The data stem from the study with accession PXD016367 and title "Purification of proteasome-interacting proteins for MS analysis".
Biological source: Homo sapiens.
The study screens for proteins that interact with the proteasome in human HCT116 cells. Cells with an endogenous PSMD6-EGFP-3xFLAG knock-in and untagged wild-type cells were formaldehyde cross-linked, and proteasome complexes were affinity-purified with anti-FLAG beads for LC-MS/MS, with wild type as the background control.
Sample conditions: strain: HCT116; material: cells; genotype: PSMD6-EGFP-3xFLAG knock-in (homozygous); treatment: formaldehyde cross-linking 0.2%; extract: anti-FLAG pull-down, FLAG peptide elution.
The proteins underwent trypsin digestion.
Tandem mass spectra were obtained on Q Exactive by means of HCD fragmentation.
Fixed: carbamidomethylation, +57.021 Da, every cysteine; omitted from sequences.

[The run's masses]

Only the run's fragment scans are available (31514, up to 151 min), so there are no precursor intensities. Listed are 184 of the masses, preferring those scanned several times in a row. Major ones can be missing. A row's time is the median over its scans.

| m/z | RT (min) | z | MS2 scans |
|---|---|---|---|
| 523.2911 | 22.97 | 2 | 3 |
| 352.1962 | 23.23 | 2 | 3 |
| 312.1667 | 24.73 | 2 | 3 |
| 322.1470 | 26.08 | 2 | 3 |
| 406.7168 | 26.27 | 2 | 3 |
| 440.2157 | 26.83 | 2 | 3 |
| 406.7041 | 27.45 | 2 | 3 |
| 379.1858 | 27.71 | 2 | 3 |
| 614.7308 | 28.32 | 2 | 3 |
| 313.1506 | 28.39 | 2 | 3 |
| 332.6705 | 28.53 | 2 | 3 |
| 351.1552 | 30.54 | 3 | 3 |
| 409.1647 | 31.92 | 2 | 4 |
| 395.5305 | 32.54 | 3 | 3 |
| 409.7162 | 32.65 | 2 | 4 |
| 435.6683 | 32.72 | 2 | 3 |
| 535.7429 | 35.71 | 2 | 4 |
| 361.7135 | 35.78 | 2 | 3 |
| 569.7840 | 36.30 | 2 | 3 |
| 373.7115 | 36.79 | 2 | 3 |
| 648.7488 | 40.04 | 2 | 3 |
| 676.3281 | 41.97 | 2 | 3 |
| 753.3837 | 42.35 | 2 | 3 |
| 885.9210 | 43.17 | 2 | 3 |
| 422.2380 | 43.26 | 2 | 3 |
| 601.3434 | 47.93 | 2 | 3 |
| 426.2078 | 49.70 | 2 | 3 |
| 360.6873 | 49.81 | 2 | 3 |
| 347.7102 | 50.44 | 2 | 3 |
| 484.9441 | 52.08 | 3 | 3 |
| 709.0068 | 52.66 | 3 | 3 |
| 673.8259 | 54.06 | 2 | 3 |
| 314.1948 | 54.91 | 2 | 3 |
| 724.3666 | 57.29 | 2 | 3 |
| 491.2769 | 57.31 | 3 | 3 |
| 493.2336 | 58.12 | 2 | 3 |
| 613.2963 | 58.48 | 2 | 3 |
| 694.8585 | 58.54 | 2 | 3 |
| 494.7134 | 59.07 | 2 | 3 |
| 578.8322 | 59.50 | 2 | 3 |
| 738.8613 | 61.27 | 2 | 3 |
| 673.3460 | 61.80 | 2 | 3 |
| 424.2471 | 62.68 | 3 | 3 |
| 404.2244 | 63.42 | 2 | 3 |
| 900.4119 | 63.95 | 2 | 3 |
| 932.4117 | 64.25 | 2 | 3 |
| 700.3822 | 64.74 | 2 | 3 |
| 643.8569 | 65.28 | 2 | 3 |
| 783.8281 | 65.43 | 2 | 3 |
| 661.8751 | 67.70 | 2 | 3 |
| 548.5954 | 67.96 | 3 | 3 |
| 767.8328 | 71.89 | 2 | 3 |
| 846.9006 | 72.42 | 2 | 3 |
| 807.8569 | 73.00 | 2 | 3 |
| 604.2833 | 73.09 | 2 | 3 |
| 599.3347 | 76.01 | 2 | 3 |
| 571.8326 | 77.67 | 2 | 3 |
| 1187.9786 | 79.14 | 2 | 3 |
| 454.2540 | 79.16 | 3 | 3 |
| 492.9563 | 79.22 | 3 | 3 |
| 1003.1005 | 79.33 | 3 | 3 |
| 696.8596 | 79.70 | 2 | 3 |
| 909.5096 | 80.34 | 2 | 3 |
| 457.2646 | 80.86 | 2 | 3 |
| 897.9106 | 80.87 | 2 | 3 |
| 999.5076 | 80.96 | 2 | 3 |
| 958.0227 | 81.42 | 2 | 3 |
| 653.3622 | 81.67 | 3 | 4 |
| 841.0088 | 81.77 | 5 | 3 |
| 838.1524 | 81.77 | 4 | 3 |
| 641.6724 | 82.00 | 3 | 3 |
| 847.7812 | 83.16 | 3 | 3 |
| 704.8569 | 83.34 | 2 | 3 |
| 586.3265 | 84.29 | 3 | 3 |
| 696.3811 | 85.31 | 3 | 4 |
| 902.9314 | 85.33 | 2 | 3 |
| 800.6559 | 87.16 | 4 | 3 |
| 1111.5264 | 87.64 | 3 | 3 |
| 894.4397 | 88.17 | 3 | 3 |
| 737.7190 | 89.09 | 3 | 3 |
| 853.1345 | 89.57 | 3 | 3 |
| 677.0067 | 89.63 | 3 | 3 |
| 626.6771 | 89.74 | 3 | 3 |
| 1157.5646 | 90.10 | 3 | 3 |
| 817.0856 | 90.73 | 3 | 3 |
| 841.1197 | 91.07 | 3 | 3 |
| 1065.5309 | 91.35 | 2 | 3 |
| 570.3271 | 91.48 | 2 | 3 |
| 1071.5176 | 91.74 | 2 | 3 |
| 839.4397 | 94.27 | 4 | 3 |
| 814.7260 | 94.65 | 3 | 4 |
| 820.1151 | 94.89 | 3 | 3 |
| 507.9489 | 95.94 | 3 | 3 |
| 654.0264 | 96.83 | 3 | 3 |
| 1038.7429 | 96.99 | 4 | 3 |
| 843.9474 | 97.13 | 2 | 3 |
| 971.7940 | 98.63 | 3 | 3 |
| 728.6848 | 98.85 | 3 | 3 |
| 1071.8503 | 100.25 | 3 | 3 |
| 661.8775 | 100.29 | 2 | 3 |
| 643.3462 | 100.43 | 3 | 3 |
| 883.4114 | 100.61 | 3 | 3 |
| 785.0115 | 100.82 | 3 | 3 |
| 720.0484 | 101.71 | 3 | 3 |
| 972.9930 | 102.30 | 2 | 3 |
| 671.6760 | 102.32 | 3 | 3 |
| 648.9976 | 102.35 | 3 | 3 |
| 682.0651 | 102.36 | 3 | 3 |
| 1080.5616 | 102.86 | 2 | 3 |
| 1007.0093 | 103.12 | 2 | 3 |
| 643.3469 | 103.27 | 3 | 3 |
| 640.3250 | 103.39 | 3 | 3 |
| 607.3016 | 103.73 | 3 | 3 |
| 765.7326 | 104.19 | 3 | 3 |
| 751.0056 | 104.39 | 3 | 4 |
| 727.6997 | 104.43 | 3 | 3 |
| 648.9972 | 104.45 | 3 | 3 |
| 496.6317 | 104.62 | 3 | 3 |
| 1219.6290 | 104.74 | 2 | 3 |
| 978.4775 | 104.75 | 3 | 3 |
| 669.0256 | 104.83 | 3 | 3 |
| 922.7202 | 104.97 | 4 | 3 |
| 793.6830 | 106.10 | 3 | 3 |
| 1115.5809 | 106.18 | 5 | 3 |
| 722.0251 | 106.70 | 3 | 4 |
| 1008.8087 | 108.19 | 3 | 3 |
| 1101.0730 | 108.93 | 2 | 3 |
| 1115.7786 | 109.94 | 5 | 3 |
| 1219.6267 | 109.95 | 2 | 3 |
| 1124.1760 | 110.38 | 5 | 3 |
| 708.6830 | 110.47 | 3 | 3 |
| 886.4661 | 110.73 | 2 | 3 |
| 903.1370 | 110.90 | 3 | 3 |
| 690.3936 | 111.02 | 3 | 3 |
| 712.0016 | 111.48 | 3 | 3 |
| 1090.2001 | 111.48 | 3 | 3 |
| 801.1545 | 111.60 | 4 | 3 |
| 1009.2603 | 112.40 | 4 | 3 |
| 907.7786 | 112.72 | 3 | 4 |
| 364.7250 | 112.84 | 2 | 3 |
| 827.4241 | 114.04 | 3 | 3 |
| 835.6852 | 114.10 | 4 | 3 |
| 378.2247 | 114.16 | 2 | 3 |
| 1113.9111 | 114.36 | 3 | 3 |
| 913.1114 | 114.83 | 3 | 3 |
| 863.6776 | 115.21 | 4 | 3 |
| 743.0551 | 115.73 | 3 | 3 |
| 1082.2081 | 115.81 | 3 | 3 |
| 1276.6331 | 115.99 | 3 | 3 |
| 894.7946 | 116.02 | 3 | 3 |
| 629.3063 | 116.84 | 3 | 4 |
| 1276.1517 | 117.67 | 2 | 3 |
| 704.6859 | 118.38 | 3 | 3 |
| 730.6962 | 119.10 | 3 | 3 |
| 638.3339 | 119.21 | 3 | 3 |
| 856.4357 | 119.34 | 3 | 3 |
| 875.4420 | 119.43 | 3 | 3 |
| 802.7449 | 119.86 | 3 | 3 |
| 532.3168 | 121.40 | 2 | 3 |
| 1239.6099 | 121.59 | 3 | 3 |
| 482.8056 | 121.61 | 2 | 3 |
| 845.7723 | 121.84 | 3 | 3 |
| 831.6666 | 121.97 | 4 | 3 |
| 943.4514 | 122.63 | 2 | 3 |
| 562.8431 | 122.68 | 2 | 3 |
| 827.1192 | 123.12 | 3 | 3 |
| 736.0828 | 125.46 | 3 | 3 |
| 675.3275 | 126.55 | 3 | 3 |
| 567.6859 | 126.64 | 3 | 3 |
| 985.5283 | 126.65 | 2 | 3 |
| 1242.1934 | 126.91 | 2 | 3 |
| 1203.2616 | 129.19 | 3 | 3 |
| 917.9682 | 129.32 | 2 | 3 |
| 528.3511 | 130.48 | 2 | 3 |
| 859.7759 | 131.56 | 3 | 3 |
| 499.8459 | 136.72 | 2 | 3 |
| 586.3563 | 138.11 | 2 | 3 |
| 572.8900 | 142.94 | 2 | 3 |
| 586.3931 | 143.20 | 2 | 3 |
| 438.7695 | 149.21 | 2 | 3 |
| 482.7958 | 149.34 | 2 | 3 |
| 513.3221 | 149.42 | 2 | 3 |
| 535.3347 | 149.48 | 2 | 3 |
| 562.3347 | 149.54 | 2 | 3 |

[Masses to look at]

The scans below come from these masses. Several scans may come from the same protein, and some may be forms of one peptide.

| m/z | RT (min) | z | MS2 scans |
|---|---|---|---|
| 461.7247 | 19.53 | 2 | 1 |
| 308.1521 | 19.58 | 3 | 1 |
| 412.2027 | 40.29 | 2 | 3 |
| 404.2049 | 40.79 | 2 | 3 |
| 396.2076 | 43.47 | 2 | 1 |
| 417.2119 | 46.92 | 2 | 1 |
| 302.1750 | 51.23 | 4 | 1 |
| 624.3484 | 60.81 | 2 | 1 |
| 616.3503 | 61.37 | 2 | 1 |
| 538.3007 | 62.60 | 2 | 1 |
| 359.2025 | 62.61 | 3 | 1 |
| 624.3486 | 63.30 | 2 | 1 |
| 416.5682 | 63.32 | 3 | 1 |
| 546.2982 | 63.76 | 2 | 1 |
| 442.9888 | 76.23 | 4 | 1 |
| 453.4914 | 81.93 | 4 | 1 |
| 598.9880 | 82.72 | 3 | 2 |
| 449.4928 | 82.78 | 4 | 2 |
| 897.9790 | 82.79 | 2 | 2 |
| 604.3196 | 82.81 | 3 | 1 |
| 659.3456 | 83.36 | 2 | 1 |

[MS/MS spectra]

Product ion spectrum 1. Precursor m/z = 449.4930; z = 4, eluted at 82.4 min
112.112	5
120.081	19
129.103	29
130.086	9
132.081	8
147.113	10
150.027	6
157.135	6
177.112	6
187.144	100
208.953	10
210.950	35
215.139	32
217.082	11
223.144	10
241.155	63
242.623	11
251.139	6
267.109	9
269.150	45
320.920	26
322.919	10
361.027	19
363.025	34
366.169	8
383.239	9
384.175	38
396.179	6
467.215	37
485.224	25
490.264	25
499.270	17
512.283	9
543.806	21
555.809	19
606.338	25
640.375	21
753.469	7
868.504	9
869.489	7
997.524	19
Sequence: [Delta:H(2)C(2)]-ELDTVTLEDIKEHVK (85%)
Protein: 26S proteasome non-ATPase regulatory subunit 3 (PSMD3, O43242)
Fragment assignments: {"int. TL-CO": 187.144, "a2": 241.155, "b2": 269.150, "b3": 384.175, "b4-H2O": 467.215, "int. TL": 215.139, "y1-H2O": 129.103, "b4": 485.224, "y8-H2O^2": 490.264, "y10^2": 606.338, "y5": 640.375, "y8": 997.524, "y9^2": 555.809, "y8^2": 499.270, "int. DT": 217.082, "y1": 147.113, "y3": 383.239, "y7": 868.504, "y4": 512.283, "int. EH": 267.109, "y1-NH3": 130.086, "b3-H2O": 366.169, "y6": 753.469, "b2-H2O": 251.139}

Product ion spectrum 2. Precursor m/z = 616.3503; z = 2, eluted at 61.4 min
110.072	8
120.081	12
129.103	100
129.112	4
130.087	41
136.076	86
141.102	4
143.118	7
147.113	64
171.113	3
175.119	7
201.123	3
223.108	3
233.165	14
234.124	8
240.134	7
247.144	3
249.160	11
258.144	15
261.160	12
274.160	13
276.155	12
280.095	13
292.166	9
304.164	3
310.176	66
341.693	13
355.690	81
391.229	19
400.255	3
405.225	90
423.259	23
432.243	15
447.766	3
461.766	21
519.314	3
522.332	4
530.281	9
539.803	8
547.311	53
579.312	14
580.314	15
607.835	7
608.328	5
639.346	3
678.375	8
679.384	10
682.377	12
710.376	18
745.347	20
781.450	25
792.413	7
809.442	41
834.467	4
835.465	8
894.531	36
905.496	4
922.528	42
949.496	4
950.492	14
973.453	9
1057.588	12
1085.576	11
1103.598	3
Sequence: [Delta:H(2)C(2)]-RLNHYVLYK (45%)
Protein: 26S proteasome non-ATPase regulatory subunit 3 (PSMD3, O43242), if the peptide is right
Fragment assignments: {"y1-H2O": 129.103, "b6^2": 405.225, "imm Y": 136.076, "b5^2": 355.690, "y2": 310.176, "y1": 147.113, "b4": 547.311, "b7": 922.528, "y1-NH3": 130.087, "b6": 809.442, "a7": 894.531, "a6": 781.450, "y3": 423.259, "b7^2": 461.766, "b5": 710.376, "b4^2": 274.160, "a5": 682.377, "y2-H2O": 292.166, "b4-NH3": 530.281, "imm H": 110.072, "precursor-NH3^2": 607.835, "b6-NH3": 792.413, "b7-NH3": 905.496, "imm R": 129.112, "y4": 522.332, "a4": 519.314}

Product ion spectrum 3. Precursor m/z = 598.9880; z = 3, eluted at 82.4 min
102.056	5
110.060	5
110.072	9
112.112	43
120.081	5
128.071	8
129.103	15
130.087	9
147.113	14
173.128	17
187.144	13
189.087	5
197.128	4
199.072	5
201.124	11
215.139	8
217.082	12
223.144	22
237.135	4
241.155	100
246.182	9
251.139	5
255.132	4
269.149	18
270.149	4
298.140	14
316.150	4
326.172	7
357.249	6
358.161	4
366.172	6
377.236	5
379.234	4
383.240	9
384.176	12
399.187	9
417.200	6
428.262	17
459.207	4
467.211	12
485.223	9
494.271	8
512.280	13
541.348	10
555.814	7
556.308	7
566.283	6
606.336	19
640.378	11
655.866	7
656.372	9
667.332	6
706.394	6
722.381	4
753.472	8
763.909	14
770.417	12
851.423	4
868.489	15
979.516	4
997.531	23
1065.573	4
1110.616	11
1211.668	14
The same neutral mass as scan 1, in a different charge state and at about the same time. Shared peaks include that scan's y1, y3, y4, y5, y7, y8, y9^2 and y10^2.
Sequence: [Delta:H(2)C(2)]-ELDTVTLEDIKEHVK (75%)
Protein: 26S proteasome non-ATPase regulatory subunit 3 (PSMD3, O43242), if the peptide is right
Fragment assignments: {"a2": 241.155, "y8": 997.531, "y10^2": 606.336, "b2": 269.149, "int. TV-CO": 173.128, "y1-H2O": 129.103, "y7": 868.489, "y13^2": 763.909, "y1": 147.113, "y10": 1211.668, "int. DTV-H2O": 298.140, "y4": 512.280, "int. TL-CO": 187.144, "b4-H2O": 467.211, "int. DT": 217.082, "b3": 384.176, "int. TV": 201.124, "y5": 640.378, "y9": 1110.616, "y1-NH3": 130.087, "y3": 383.240, "y11^2 isotope": 656.372, "y2": 246.182, "imm H": 110.072, "b4": 485.223, "a1": 128.071, "y4-H2O": 494.271, "int. TL": 215.139, "y11^2": 655.866, "y9^2": 555.814, "y12^2": 706.394, "int. DTVT": 417.200, "b6-H2O": 667.332, "b5-H2O": 566.283, "b2-H2O": 251.139, "imm E": 102.056, "int. DT-H2O": 199.072, "y6^2": 377.236, "int. DT-CO": 189.087, "int. DTV": 316.150, "int. HV": 237.135, "y8-H2O": 979.516, "int. TLED": 459.207, "int. LED": 358.161, "int. TL-H2O": 197.128}

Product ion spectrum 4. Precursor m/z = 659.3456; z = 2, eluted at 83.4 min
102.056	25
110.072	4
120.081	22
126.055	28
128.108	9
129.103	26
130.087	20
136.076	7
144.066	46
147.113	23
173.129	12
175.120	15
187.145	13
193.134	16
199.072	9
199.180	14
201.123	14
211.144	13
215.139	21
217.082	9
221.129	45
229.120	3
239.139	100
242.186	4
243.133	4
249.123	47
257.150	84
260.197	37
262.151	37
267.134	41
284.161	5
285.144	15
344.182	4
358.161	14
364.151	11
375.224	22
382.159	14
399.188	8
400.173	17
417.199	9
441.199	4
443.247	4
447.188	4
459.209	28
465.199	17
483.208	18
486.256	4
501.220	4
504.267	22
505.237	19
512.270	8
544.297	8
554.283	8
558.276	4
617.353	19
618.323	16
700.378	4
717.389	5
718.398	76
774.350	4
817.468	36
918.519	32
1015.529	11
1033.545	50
Sequence: [Acetyl]-ELDTVTLEDIK (45%)
Protein: 26S proteasome non-ATPase regulatory subunit 3 (PSMD3, O43242), if the peptide is right
Fragment assignments: {"a2": 257.150, "y6": 718.398, "y9": 1033.545, "a1": 144.066, "b2-H2O": 267.134, "y2": 260.197, "y7": 817.468, "y8": 918.519, "int. TLED": 459.209, "y1-H2O": 129.103, "imm E": 102.056, "y1": 147.113, "y3": 375.224, "y4": 504.267, "int. TL": 215.139, "y1-NH3": 130.087, "y5": 617.353, "b4-H2O": 483.208, "b3": 400.173, "b2": 285.144, "int. TV": 201.123, "int. LED": 358.161, "b3-H2O": 382.159, "int. TL-CO": 187.145, "int. TV-CO": 173.129, "y9-H2O": 1015.529, "int. DTVT": 417.199, "int. DT-H2O": 199.072, "int. DT": 217.082, "y4-H2O": 486.256, "b4": 501.220, "int. TLE": 344.182, "y2-H2O": 242.186, "int. LE": 243.133, "int. LD": 229.120}

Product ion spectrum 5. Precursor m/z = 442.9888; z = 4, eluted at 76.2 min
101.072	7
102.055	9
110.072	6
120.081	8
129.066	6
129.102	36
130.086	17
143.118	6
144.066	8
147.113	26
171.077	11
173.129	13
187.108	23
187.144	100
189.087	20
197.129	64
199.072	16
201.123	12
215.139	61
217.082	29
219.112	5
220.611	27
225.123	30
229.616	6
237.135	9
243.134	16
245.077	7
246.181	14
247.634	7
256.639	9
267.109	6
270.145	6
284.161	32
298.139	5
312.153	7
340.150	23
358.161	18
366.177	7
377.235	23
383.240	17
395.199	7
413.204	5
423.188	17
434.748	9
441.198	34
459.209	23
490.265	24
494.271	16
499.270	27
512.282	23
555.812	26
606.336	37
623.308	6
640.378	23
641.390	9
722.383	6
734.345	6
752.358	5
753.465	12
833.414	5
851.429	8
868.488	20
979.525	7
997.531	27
Relative to scan 1, the neutral mass is about 26.02 Da lighter. The peaks in common include that scan's y4, y5, y6, y7, y8, y8^2, y9^2 and y10^2. Shifted by that mass: scan 1's b2 to 243.134, b3 to 358.161, b4 to 459.209.
Sequence: ELDTVTLEDIKEHVK (99%)
Protein: 26S proteasome non-ATPase regulatory subunit 3 (PSMD3, O43242)
Fragment assignments: {"a2": 215.139, "y10^2": 606.336, "y1-H2O": 129.102, "b4-H2O": 441.198, "b2-H2O": 225.123, "int. DT": 217.082, "y8": 997.531, "y8^2": 499.270, "y9^2": 555.812, "y1": 147.113, "y8-H2O^2": 490.265, "y6^2": 377.235, "y5": 640.378, "b4": 459.209, "y4": 512.282, "b3-H2O": 340.150, "int. DT-CO": 189.087, "y7": 868.488, "b3": 358.161, "y3": 383.240, "y1-NH3": 130.086, "y4-H2O": 494.271, "int. DT-H2O": 199.072, "b2": 243.134, "y2": 246.181, "int. TV-CO": 173.129, "y6": 753.465, "int. TV": 201.123, "y7^2": 434.748, "int. HV": 237.135, "a1": 102.055, "int. ED": 245.077, "int. EHV": 366.177, "y8-H2O": 979.525, "int. EH": 267.109, "imm H": 110.072}

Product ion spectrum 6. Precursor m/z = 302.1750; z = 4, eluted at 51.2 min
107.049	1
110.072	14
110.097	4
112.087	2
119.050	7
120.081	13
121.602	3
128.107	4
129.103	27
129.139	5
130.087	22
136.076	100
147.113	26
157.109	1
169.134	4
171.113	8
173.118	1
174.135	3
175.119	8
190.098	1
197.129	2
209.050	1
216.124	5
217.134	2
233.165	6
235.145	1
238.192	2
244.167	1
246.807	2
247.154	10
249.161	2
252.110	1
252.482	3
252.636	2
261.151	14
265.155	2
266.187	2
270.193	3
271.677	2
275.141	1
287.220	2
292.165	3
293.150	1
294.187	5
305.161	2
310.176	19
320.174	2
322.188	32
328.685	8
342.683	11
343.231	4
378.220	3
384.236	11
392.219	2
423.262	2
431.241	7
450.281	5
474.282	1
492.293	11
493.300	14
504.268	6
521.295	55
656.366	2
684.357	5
Sequence: RLNHYVLYK (99%)
Protein: 26S proteasome non-ATPase regulatory subunit 3 (PSMD3, O43242)
Fragment assignments: {"imm Y": 136.076, "b4": 521.295, "y1-H2O": 129.103, "y1": 147.113, "y1-NH3": 130.087, "y2": 310.176, "a4": 493.300, "imm H": 110.072, "b4^2": 261.151, "b5^2": 342.683, "b3": 384.236, "b4-NH3": 504.268, "b5": 684.357, "y2-H2O": 292.165, "b2": 270.193, "imm R-NH3": 112.087, "b4-NH3^2": 252.636, "y3": 423.262, "a5": 656.366, "b6^2": 392.219, "y2-NH3": 293.150, "int. NH": 252.110}

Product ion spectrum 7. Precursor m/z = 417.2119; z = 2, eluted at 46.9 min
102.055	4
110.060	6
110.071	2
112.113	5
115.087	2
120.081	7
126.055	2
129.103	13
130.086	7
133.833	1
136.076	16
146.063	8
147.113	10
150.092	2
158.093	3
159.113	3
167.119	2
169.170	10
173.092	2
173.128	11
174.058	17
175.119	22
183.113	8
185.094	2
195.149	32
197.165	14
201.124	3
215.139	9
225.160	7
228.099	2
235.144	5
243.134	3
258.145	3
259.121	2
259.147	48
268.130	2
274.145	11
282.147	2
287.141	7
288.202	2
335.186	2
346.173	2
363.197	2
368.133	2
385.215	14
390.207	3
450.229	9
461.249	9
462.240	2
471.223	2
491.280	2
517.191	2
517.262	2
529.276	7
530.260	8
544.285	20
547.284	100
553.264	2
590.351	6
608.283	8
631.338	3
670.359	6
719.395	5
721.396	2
Sequence: [Delta:H(2)C(2)]-M[Oxidation]LPSTSR (90%)
Protein: 26S proteasome non-ATPase regulatory subunit 3 (PSMD3, O43242)
Fragment assignments: {"y5": 547.284, "a2": 259.147, "y1": 175.119, "b1": 174.058, "precursor-CH4SO^2": 385.215, "y5^2": 274.145, "y4": 450.229, "y5-NH3": 530.260, "a1": 146.063, "b2": 287.141, "y5-H2O": 529.276, "y1-NH3": 158.093, "y3": 363.197, "b4": 471.223, "y3-NH3": 346.173}

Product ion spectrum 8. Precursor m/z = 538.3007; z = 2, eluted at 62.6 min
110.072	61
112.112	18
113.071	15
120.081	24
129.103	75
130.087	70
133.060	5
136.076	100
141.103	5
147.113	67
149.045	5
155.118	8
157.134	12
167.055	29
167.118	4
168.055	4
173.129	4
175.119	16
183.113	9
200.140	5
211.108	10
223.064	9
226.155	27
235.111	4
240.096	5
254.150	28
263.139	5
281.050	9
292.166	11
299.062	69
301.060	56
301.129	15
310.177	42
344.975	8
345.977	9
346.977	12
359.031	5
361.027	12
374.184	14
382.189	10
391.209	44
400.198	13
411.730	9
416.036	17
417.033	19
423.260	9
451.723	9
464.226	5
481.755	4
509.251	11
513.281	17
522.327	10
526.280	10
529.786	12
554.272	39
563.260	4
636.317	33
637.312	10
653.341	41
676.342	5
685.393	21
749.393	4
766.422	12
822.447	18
Relative to scan 6, this peptide measures about 130.08 Da lighter. Shared peaks include that scan's y1, y2 and y3. Moved by the same mass: that scan's b3 to 254.150 (b2 here), b4 to 391.209 (b3 here), b5 to 554.272 (b4 here).
Sequence: [Delta:H(2)C(2)]-LNHYVLYK (90%)
Protein: 26S proteasome non-ATPase regulatory subunit 3 (PSMD3, O43242)
Fragment assignments: {"imm Y": 136.076, "y1-H2O": 129.103, "y1-NH3": 130.087, "y1": 147.113, "imm H": 110.072, "b3": 391.209, "y2": 310.177, "b5": 653.341, "b4": 554.272, "b5-NH3": 636.317, "b2": 254.150, "a2": 226.155, "y5": 685.393, "y6": 822.447, "a1": 112.112, "int. HYVL": 513.281, "int. HY": 301.129, "b3-NH3": 374.184, "int. HYV": 400.198, "b6": 766.422, "precursor-NH3^2": 529.786, "y2-H2O": 292.166, "y4": 522.327, "a4": 526.280, "y6^2": 411.730, "y3": 423.260, "int. YV": 263.139, "b6-NH3": 749.393}

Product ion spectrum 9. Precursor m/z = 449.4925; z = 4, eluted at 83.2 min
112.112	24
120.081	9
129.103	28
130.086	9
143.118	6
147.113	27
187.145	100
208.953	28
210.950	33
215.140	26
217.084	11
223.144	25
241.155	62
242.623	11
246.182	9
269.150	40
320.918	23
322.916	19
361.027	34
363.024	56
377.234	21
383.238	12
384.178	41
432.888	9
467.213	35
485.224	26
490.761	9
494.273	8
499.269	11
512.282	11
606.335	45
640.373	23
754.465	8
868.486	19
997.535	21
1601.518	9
Same precursor as scan 1. The peaks in common include that scan's y1, y3, y4, y5, y7, y8, y8^2 and y10^2.
Sequence: [Delta:H(2)C(2)]-ELDTVTLEDIKEHVK (90%)
Protein: 26S proteasome non-ATPase regulatory subunit 3 (PSMD3, O43242)
Fragment assignments: {"int. TL-CO": 187.145, "a2": 241.155, "y10^2": 606.335, "b3": 384.178, "b2": 269.150, "b4-H2O": 467.213, "y1-H2O": 129.103, "y1": 147.113, "b4": 485.224, "int. TL": 215.140, "y5": 640.373, "y6^2": 377.234, "y8": 997.535, "y7": 868.486, "y3": 383.238, "y8^2": 499.269, "y4": 512.282, "int. DT": 217.084, "y1-NH3": 130.086, "y2": 246.182, "y4-H2O": 494.273}

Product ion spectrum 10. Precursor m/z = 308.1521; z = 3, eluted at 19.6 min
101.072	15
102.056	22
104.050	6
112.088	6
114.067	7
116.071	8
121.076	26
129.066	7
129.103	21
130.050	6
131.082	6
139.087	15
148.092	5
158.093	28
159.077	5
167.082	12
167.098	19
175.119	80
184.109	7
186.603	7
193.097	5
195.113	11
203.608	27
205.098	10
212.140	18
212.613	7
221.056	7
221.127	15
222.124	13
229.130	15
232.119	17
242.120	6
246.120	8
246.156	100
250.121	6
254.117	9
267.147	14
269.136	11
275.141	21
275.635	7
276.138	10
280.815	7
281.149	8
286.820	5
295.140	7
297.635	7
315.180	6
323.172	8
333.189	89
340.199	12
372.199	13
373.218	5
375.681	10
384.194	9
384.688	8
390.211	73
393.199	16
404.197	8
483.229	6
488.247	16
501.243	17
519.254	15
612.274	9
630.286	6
Sequence: M[Oxidation]KQEGSAR (99%)
Protein: 26S proteasome non-ATPase regulatory subunit 3 (PSMD3, O43242)
Fragment assignments: {"y2": 246.156, "y3": 333.189, "y1": 175.119, "y4": 390.211, "y1-NH3": 158.093, "imm E": 102.056, "y3^2": 167.098, "b2-CH4SO": 212.140, "y5-H2O": 501.243, "y2-NH3": 229.130, "y5": 519.254, "imm Q": 101.072, "y4-H2O": 372.199, "b3-CH4SO": 340.199, "b2": 276.138, "b3": 404.197, "y4-H2O^2": 186.603, "int. SA-CO": 131.082, "imm R-NH3": 112.088, "y6-NH3": 630.286, "y3-H2O": 315.180, "precursor-CH4SO^3": 286.820, "int. SA": 159.077}

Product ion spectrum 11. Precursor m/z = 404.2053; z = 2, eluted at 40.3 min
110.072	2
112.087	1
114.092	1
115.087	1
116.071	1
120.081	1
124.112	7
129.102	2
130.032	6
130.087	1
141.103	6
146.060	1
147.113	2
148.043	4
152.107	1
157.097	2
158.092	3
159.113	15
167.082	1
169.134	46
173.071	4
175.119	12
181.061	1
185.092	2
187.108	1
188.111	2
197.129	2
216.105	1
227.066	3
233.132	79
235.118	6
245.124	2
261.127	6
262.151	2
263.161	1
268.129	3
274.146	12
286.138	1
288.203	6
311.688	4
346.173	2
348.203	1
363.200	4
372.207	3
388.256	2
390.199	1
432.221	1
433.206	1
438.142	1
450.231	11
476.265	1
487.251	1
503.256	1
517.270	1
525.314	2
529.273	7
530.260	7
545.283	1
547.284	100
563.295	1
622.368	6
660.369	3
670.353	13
Relative to scan 7, this peptide measures about 26.01 Da lighter. The peaks in common include that scan's y1, y3, y4, y5 and y5^2. Moved by the same mass: scan 7's b2 to 261.127.
Sequence: M[Oxidation]LPSTSR (99%)
Protein: 26S proteasome non-ATPase regulatory subunit 3 (PSMD3, O43242)
Fragment assignments: {"y5": 547.284, "a2": 233.132, "y1": 175.119, "y5^2": 274.146, "y4": 450.231, "y5-H2O": 529.273, "y5-NH3": 530.260, "b2": 261.127, "y3": 363.200, "precursor-CH4SO^2": 372.207, "y1-NH3": 158.092, "y6": 660.369, "int. PST-H2O": 268.129, "int. PS": 185.092, "y2-NH3": 245.124, "y3-NH3": 346.173, "b2-CH4SO": 197.129, "int. PS-CO": 157.097, "y2": 262.151, "y4-NH3": 433.206, "int. PS-H2O": 167.082, "int. PST": 286.138, "imm R-NH3": 112.087, "y4-H2O": 432.221}

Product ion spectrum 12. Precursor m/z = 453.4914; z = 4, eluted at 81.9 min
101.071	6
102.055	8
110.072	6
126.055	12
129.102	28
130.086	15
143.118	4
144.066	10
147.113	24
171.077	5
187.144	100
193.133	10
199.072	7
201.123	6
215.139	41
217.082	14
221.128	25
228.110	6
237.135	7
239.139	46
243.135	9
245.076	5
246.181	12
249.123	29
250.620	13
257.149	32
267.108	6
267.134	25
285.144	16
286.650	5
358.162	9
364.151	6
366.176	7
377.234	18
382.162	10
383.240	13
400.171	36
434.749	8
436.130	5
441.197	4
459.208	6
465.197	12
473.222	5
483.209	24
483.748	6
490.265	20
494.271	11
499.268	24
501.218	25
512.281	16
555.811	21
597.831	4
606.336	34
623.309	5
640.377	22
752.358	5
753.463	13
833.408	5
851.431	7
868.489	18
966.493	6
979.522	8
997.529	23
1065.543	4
Compared with scan 5, the neutral mass is about 42.01 Da heavier. Shared peaks include scan 5's y6, y6^2, y7, y7^2, y8, y8^2, y9^2 and y10^2. Shifted by that mass: scan 5's b2 to 285.144, b3 to 400.171, b4 to 501.218.
Sequence: [Acetyl]-ELDTVTLEDIKEHVK (85%)
Protein: 26S proteasome non-ATPase regulatory subunit 3 (PSMD3, O43242)
Fragment assignments: {"int. TL-CO": 187.144, "int. TL": 215.139, "b3": 400.171, "y10^2": 606.336, "a2": 257.149, "y1-H2O": 129.102, "b2-H2O": 267.134, "b4": 501.218, "y8^2": 499.268, "y1": 147.113, "b4-H2O": 483.209, "y8": 997.529, "y5": 640.377, "y9^2": 555.811, "y8-H2O^2": 490.265, "y7": 868.489, "y6^2": 377.234, "y4": 512.281, "b2": 285.144, "y1-NH3": 130.086, "int. DT": 217.082, "y6": 753.463, "y3": 383.240, "y2": 246.181, "y4-H2O": 494.271, "b3-H2O": 382.162, "a1": 144.066, "int. LE": 243.135, "int. LED": 358.162, "y7^2": 434.749, "imm E": 102.055, "y8-H2O": 979.522, "int. EHV": 366.176, "int. HV": 237.135, "int. DT-H2O": 199.072, "int. TV": 201.123, "imm H": 110.072, "int. EH": 267.108, "int. TLED": 459.208, "int. ED": 245.076, "a4": 473.222}

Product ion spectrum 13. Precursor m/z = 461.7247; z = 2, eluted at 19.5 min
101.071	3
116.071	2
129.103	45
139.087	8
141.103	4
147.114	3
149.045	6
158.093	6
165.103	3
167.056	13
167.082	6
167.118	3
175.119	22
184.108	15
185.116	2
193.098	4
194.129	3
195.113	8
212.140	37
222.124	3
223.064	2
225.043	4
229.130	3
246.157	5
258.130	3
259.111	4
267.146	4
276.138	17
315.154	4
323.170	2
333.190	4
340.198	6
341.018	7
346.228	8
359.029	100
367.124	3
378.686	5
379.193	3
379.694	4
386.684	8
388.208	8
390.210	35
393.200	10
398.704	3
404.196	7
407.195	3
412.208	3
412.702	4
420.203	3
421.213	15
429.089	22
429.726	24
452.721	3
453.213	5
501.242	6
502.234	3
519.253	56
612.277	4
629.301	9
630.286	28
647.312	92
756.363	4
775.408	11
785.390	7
The same neutral mass as scan 10, at another charge and at about the same time. Shared peaks include that scan's b2, b3, y1, y2, y3, y4 and y5.
Sequence: M[Oxidation]KQEGSAR (99%)
Protein: 26S proteasome non-ATPase regulatory subunit 3 (PSMD3, O43242)
Fragment assignments: {"y6": 647.312, "y5": 519.253, "b2-CH4SO": 212.140, "y4": 390.210, "y6-NH3": 630.286, "precursor-CH4SO^2": 429.726, "y1": 175.119, "b2": 276.138, "y7": 775.408, "y6-H2O": 629.301, "y7^2": 388.208, "b3": 404.196, "y5-H2O": 501.242, "b3-CH4SO": 340.198, "y1-NH3": 158.093, "precursor-NH3^2": 453.213, "y2": 246.157, "y6-H2O^2": 315.154, "y3": 333.190, "b2-NH3": 259.111, "y7-NH3^2": 379.694, "b2-H2O": 258.130, "y2-NH3": 229.130, "precursor-H2O^2": 452.721, "imm Q": 101.071}

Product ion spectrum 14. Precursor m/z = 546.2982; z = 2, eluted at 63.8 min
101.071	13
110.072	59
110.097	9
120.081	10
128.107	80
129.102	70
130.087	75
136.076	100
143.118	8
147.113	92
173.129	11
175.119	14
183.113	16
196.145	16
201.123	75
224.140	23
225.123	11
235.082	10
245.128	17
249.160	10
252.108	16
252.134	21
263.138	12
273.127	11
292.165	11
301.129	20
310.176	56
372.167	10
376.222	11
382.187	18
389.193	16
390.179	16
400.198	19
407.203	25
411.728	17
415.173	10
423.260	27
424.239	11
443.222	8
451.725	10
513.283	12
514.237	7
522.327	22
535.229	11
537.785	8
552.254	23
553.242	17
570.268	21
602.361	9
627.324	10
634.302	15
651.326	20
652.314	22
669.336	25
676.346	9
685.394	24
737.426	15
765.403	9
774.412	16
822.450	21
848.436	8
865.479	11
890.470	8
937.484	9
Against scan 8, the neutral mass is about 15.99 Da heavier. The peaks in common include that scan's y1, y2, y3, y4, y5, y6 and y6^2. Shifted by that mass: scan 8's b3 to 407.203, b4 to 570.268, b5 to 669.336.
Sequence: [Acetyl]-LNHYVLYK (80%)
Protein: 26S proteasome non-ATPase regulatory subunit 3 (PSMD3, O43242), if the peptide is right
Fragment assignments: {"imm Y": 136.076, "y1": 147.113, "a1": 128.107, "y1-NH3": 130.087, "y1-H2O": 129.102, "imm H": 110.072, "y2": 310.176, "y3": 423.260, "b3": 407.203, "b5": 669.336, "y5": 685.394, "b4-H2O": 552.254, "b5-NH3": 652.314, "y4": 522.327, "b4": 570.268, "y6": 822.450, "b2-H2O": 252.134, "int. HY": 301.129, "b5-H2O": 651.326, "int. HYV": 400.198, "b4-NH3": 553.242, "y6^2": 411.728, "b3-H2O": 389.193, "int. NH": 252.108, "b3-NH3": 390.179, "int. HYVL": 513.283, "int. YV": 263.138, "int. YVL": 376.222, "y2-H2O": 292.165, "int. NHY": 415.173, "precursor-NH3^2": 537.785, "int. NHYV": 514.237}

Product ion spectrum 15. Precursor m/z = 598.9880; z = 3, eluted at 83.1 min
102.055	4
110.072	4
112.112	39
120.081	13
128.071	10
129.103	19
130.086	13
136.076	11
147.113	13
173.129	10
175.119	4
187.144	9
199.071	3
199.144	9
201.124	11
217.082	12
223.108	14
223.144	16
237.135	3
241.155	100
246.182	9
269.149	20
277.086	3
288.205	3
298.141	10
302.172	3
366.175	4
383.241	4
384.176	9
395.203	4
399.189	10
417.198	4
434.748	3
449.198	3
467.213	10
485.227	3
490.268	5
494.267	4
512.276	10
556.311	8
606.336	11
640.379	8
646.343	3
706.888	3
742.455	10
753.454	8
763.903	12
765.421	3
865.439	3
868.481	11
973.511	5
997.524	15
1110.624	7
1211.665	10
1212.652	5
Same neutral mass as scan 1, in a different charge state. Recurring here: that scan's b4, y1, y3, y4, y5, y6, y8 and y10^2.
Sequence: [Delta:H(2)C(2)]-ELDTVTLEDIKEHVK (85%)
Protein: 26S proteasome non-ATPase regulatory subunit 3 (PSMD3, O43242)
Fragment assignments: {"a2": 241.155, "b2": 269.149, "y1-H2O": 129.103, "y8": 997.524, "y1": 147.113, "y1-NH3": 130.086, "int. DT": 217.082, "y13^2": 763.903, "y10^2": 606.336, "y7": 868.481, "int. TV": 201.124, "int. TV-CO": 173.129, "y4": 512.276, "b4-H2O": 467.213, "y10": 1211.665, "a1": 128.071, "b3": 384.176, "y2": 246.182, "y5": 640.379, "y6": 753.454, "y9": 1110.624, "y8-H2O^2": 490.268, "int. DTVT": 417.198, "imm E": 102.055, "y3": 383.241, "imm H": 110.072, "int. KEH": 395.203, "y4-H2O": 494.267, "int. EHV": 366.175, "int. HV": 237.135, "b4": 485.227, "y7^2": 434.748, "int. TVT": 302.172, "int. DT-H2O": 199.071}

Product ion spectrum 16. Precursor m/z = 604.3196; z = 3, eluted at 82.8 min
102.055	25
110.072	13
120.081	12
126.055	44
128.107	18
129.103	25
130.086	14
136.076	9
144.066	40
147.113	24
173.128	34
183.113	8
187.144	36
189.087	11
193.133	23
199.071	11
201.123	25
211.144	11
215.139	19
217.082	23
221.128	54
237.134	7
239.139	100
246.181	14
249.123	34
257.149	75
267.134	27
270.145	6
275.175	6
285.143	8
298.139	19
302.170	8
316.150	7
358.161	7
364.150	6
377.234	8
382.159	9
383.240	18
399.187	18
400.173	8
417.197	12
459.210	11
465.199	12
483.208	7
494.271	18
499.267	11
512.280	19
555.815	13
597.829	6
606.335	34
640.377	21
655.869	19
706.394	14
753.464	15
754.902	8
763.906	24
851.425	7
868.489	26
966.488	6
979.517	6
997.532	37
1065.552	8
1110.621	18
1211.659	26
The same neutral mass as scan 12, at another charge. Recurring here: that scan's y5, y6, y6^2, y7, y8, y8^2, y9^2 and y10^2.
Sequence: [Acetyl]-ELDTVTLEDIKEHVK (50%)
Protein: 26S proteasome non-ATPase regulatory subunit 3 (PSMD3, O43242), if the peptide is right
Fragment assignments: {"a2": 257.149, "a1": 144.066, "y8": 997.532, "int. TL-CO": 187.144, "y10^2": 606.335, "int. TV-CO": 173.128, "b2-H2O": 267.134, "y7": 868.489, "y10": 1211.659, "int. TV": 201.123, "y1-H2O": 129.103, "imm E": 102.055, "y13^2": 763.906, "y1": 147.113, "int. DT": 217.082, "y5": 640.377, "int. DTV-H2O": 298.139, "int. TL": 215.139, "y4": 512.280, "y11^2": 655.869, "y3": 383.240, "y9": 1110.621, "y4-H2O": 494.271, "y6": 753.464, "y2": 246.181, "y1-NH3": 130.086, "y12^2": 706.394, "y9^2": 555.815, "imm H": 110.072, "int. DTVT": 417.197, "int. DT-H2O": 199.071, "y8^2": 499.267, "int. DT-CO": 189.087, "int. TLED": 459.210, "b3-H2O": 382.159, "y6^2": 377.234, "int. TVT": 302.170, "y13-H2O^2": 754.902, "b3": 400.173, "int. TV-H2O": 183.113, "b2": 285.143, "int. DTV": 316.150, "int. HV": 237.134, "int. LED": 358.161, "b4-H2O": 483.208, "y8-H2O": 979.517}

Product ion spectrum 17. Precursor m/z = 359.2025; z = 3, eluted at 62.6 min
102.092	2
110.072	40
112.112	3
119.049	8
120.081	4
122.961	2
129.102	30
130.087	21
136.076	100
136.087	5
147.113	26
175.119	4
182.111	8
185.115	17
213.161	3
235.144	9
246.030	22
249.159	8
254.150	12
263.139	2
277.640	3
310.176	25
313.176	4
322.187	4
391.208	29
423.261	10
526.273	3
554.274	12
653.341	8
The same neutral mass as scan 8, at another charge and at about the same time. Recurring here: scan 8's b2, b3, b4, b5, y1, y2 and y3.
Sequence: [Delta:H(2)C(2)]-LNHYVLYK (90%)
Protein: 26S proteasome non-ATPase regulatory subunit 3 (PSMD3, O43242)
Fragment assignments: {"imm Y": 136.076, "imm H": 110.072, "y1-H2O": 129.102, "b3": 391.208, "y1": 147.113, "y2": 310.176, "y1-NH3": 130.087, "b2": 254.150, "b4": 554.274, "y3": 423.261, "int. YV-CO": 235.144, "b5": 653.341, "b4^2": 277.640, "int. VL": 213.161, "a1": 112.112, "int. YV": 263.139}

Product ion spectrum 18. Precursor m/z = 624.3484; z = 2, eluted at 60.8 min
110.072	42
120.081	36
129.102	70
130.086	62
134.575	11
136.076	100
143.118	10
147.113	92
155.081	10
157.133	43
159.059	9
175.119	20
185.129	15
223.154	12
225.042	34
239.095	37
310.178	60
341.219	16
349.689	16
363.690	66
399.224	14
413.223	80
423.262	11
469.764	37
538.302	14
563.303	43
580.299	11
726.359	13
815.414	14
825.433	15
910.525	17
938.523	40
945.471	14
Compared with scan 6, the neutral mass is about 42.01 Da heavier. Recurring here: that scan's y1, y2 and y3. Moved by the same mass, divided by the ion's charge: scan 6's b4 to 563.303, b5 to 726.359, b5^2 to 363.690, b6^2 to 413.223.
Sequence: [Acetyl]-RLNHYVLYK (70%)
Protein: 26S proteasome non-ATPase regulatory subunit 3 (PSMD3, O43242), if the peptide is right
Fragment assignments: {"imm Y": 136.076, "y1": 147.113, "b6^2": 413.223, "y1-H2O": 129.102, "b5^2": 363.690, "y1-NH3": 130.086, "y2": 310.178, "b4": 563.303, "imm H": 110.072, "b7": 938.523, "b7^2": 469.764, "a7": 910.525, "b6": 825.433, "b5": 726.359, "y3": 423.262}

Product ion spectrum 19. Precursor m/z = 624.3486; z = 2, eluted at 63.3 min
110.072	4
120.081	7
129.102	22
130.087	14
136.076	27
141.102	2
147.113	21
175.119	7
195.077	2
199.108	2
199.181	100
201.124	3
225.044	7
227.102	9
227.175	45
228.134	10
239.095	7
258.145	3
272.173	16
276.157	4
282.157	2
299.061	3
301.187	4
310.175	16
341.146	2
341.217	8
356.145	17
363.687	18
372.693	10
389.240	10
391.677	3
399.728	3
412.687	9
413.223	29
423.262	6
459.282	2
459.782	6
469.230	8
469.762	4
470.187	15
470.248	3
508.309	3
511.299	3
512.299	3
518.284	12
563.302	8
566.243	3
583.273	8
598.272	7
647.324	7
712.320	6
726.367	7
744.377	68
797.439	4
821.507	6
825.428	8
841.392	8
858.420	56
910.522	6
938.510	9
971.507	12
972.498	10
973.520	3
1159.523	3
Sequence: [Acetyl]-RLNHYVLYK (25%)
Protein: 26S proteasome non-ATPase regulatory subunit 3 (PSMD3, O43242), if the peptide is right
Fragment assignments: {"b6^2": 413.223, "imm Y": 136.076, "y1-H2O": 129.102, "y1": 147.113, "b5^2": 363.687, "y2": 310.175, "y1-NH3": 130.087, "b7": 938.510, "b4": 563.302, "b6": 825.428, "b5": 726.367, "y3": 423.262, "a7": 910.522, "imm H": 110.072, "a6": 797.439, "b7^2": 469.762, "b4^2": 282.157}

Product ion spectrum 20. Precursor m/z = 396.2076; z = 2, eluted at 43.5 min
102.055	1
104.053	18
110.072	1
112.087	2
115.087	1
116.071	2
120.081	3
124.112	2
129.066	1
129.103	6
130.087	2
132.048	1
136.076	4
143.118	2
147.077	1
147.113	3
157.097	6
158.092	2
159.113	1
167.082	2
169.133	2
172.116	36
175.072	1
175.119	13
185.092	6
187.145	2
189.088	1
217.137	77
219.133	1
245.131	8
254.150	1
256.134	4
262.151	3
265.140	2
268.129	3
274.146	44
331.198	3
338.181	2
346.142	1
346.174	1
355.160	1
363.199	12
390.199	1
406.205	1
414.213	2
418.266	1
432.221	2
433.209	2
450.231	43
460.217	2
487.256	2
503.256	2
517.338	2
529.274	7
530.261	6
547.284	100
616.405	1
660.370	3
Compared with scan 11, the neutral mass is about 16.00 Da lighter. Shared peaks include that scan's y1, y2, y3, y4, y5, y5^2 and y6. Moved by the same mass: scan 11's b2 to 245.131.
Sequence: MLPSTSR (99%)
Protein: 26S proteasome non-ATPase regulatory subunit 3 (PSMD3, O43242)
Fragment assignments: {"y5": 547.284, "a2": 217.137, "y5^2": 274.146, "y4": 450.231, "imm M": 104.053, "y1": 175.119, "y3": 363.199, "b2": 245.131, "y5-H2O": 529.274, "int. PS-CO": 157.097, "b5": 530.261, "int. PS": 185.092, "y6": 660.370, "y2": 262.151, "y4-H2O": 432.221, "y1-NH3": 158.092, "int. PS-H2O": 167.082, "y5-H2O^2": 265.140, "imm R-NH3": 112.087, "y4-NH3": 433.209, "y3-NH3": 346.174, "int. ST": 189.088}

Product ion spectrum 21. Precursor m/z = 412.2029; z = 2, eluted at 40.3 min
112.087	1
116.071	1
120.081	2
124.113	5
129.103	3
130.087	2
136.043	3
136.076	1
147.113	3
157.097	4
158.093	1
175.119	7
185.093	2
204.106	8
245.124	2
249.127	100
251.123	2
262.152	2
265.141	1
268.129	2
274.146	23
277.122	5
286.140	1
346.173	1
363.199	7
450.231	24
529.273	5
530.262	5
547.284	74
Relative to scan 20, the neutral mass is about 31.99 Da heavier. The peaks in common include that scan's y1, y2, y3, y4, y5 and y5^2. Moved by the same mass: scan 20's b2 to 277.122.
Sequence: M[Dioxidation]LPSTSR (85%)
Protein: 26S proteasome non-ATPase regulatory subunit 3 (PSMD3, O43242)
Fragment assignments: {"a2": 249.127, "y5": 547.284, "y4": 450.231, "y5^2": 274.146, "y3": 363.199, "y1": 175.119, "y5-NH3": 530.262, "b2": 277.122, "y5-H2O": 529.273, "int. PS-CO": 157.097, "a1": 136.043, "int. PS": 185.093, "y2": 262.152, "y2-NH3": 245.124, "int. PST-H2O": 268.129, "imm R-NH3": 112.087, "y1-NH3": 158.093, "y5-H2O^2": 265.141, "int. PST": 286.140}

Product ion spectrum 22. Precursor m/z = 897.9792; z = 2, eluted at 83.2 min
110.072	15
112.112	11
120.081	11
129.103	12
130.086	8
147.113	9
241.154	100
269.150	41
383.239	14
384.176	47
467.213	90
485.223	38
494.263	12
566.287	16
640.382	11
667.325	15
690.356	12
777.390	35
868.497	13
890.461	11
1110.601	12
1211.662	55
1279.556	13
The same neutral mass as scan 1, at another charge. Recurring here: that scan's b2, b3, b4, y1, y3, y5 and y7.
Sequence: [Delta:H(2)C(2)]-ELDTVTLEDIKEHVK (90%)
Protein: 26S proteasome non-ATPase regulatory subunit 3 (PSMD3, O43242)
Fragment assignments: {"a2": 241.154, "b4-H2O": 467.213, "y10": 1211.662, "b3": 384.176, "b2": 269.150, "b4": 485.223, "b5-H2O": 566.287, "imm H": 110.072, "b6-H2O": 667.325, "y3": 383.239, "y7": 868.497, "y4-H2O": 494.263, "y1-H2O": 129.103, "y9": 1110.601, "y5": 640.382, "y1": 147.113, "y1-NH3": 130.086}

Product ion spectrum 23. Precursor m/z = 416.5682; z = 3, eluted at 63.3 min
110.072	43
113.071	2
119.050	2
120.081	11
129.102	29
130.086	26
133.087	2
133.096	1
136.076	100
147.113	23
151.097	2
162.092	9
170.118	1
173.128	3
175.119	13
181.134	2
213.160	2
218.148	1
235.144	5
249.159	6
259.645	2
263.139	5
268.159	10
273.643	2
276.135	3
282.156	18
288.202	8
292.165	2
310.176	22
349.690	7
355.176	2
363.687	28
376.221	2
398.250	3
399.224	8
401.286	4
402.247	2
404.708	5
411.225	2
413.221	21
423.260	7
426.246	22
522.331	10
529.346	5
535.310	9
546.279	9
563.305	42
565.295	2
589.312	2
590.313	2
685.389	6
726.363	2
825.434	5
Compared with scan 6, the neutral mass is about 42.01 Da heavier. Shared peaks include scan 6's y1, y2 and y3. Moved by the same mass, divided by the ion's charge: scan 6's b3 to 426.246, b4 to 563.305, b4^2 to 282.156, b5 to 726.363, b5^2 to 363.687.
Sequence: [Acetyl]-RLNHYVLYK (80%)
Protein: 26S proteasome non-ATPase regulatory subunit 3 (PSMD3, O43242), if the peptide is right
Fragment assignments: {"imm Y": 136.076, "imm H": 110.072, "b4": 563.305, "y1-H2O": 129.102, "b5^2": 363.687, "y1-NH3": 130.086, "y1": 147.113, "b3": 426.246, "y2": 310.176, "b6^2": 413.221, "b4^2": 282.156, "y4": 522.331, "b4-NH3": 546.279, "a4": 535.310, "y3": 423.260, "y5": 685.389, "int. YV": 263.139, "b6-NH3^2": 404.708, "int. YV-CO": 235.144, "b6": 825.434, "a3": 398.250, "b5": 726.363, "b4-NH3^2": 273.643, "y2-H2O": 292.165, "int. YVL": 376.221, "int. VL": 213.160, "b5-NH3^2": 355.176}

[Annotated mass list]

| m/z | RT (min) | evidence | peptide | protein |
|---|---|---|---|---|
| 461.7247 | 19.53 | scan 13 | M[Oxidation]KQEGSAR | PSMD3 |
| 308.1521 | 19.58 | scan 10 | M[Oxidation]KQEGSAR | PSMD3 |
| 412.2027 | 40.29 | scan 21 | M[Dioxidation]LPSTSR | PSMD3 |
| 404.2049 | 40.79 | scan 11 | M[Oxidation]LPSTSR | PSMD3 |
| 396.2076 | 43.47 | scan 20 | MLPSTSR | PSMD3 |
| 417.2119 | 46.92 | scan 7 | [Delta:H(2)C(2)]-M[Oxidation]LPSTSR | PSMD3 |
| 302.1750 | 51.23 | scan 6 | RLNHYVLYK | PSMD3 |
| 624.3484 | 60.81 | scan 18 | [Acetyl]-RLNHYVLYK (uncertain) | PSMD3, if the peptide is right |
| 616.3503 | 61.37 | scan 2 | [Delta:H(2)C(2)]-RLNHYVLYK (only a guess) | PSMD3, if the peptide is right |
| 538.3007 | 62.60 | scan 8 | [Delta:H(2)C(2)]-LNHYVLYK | PSMD3 |
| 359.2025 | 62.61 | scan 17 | [Delta:H(2)C(2)]-LNHYVLYK | PSMD3 |
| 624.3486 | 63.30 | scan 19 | [Acetyl]-RLNHYVLYK (only a guess) | PSMD3, if the peptide is right |
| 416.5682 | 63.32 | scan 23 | [Acetyl]-RLNHYVLYK (uncertain) | PSMD3, if the peptide is right |
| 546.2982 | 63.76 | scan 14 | [Acetyl]-LNHYVLYK (uncertain) | PSMD3, if the peptide is right |
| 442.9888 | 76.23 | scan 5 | ELDTVTLEDIKEHVK | PSMD3 |
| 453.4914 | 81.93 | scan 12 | [Acetyl]-ELDTVTLEDIKEHVK | PSMD3 |
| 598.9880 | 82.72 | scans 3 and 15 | [Delta:H(2)C(2)]-ELDTVTLEDIKEHVK | PSMD3 |
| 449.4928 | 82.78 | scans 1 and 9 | [Delta:H(2)C(2)]-ELDTVTLEDIKEHVK | PSMD3 |
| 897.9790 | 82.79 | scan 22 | [Delta:H(2)C(2)]-ELDTVTLEDIKEHVK | PSMD3 |
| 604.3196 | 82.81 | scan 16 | [Acetyl]-ELDTVTLEDIKEHVK (uncertain) | PSMD3, if the peptide is right |
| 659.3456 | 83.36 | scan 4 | [Acetyl]-ELDTVTLEDIK (only a guess) | PSMD3, if the peptide is right |

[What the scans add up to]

- Scans 1, 5, 6, 7, 8, 9, 10, 11, 12, 13, 15, 17, 20, 21 and 22: 5 peptides of 26S proteasome non-ATPase regulatory subunit 3 (PSMD3, O43242). These scans cover residues 1-8, 66-80 and 100-115 of its 534 residues. Scans 2, 3, 4, 14, 16, 18, 19 and 23 may belong here too.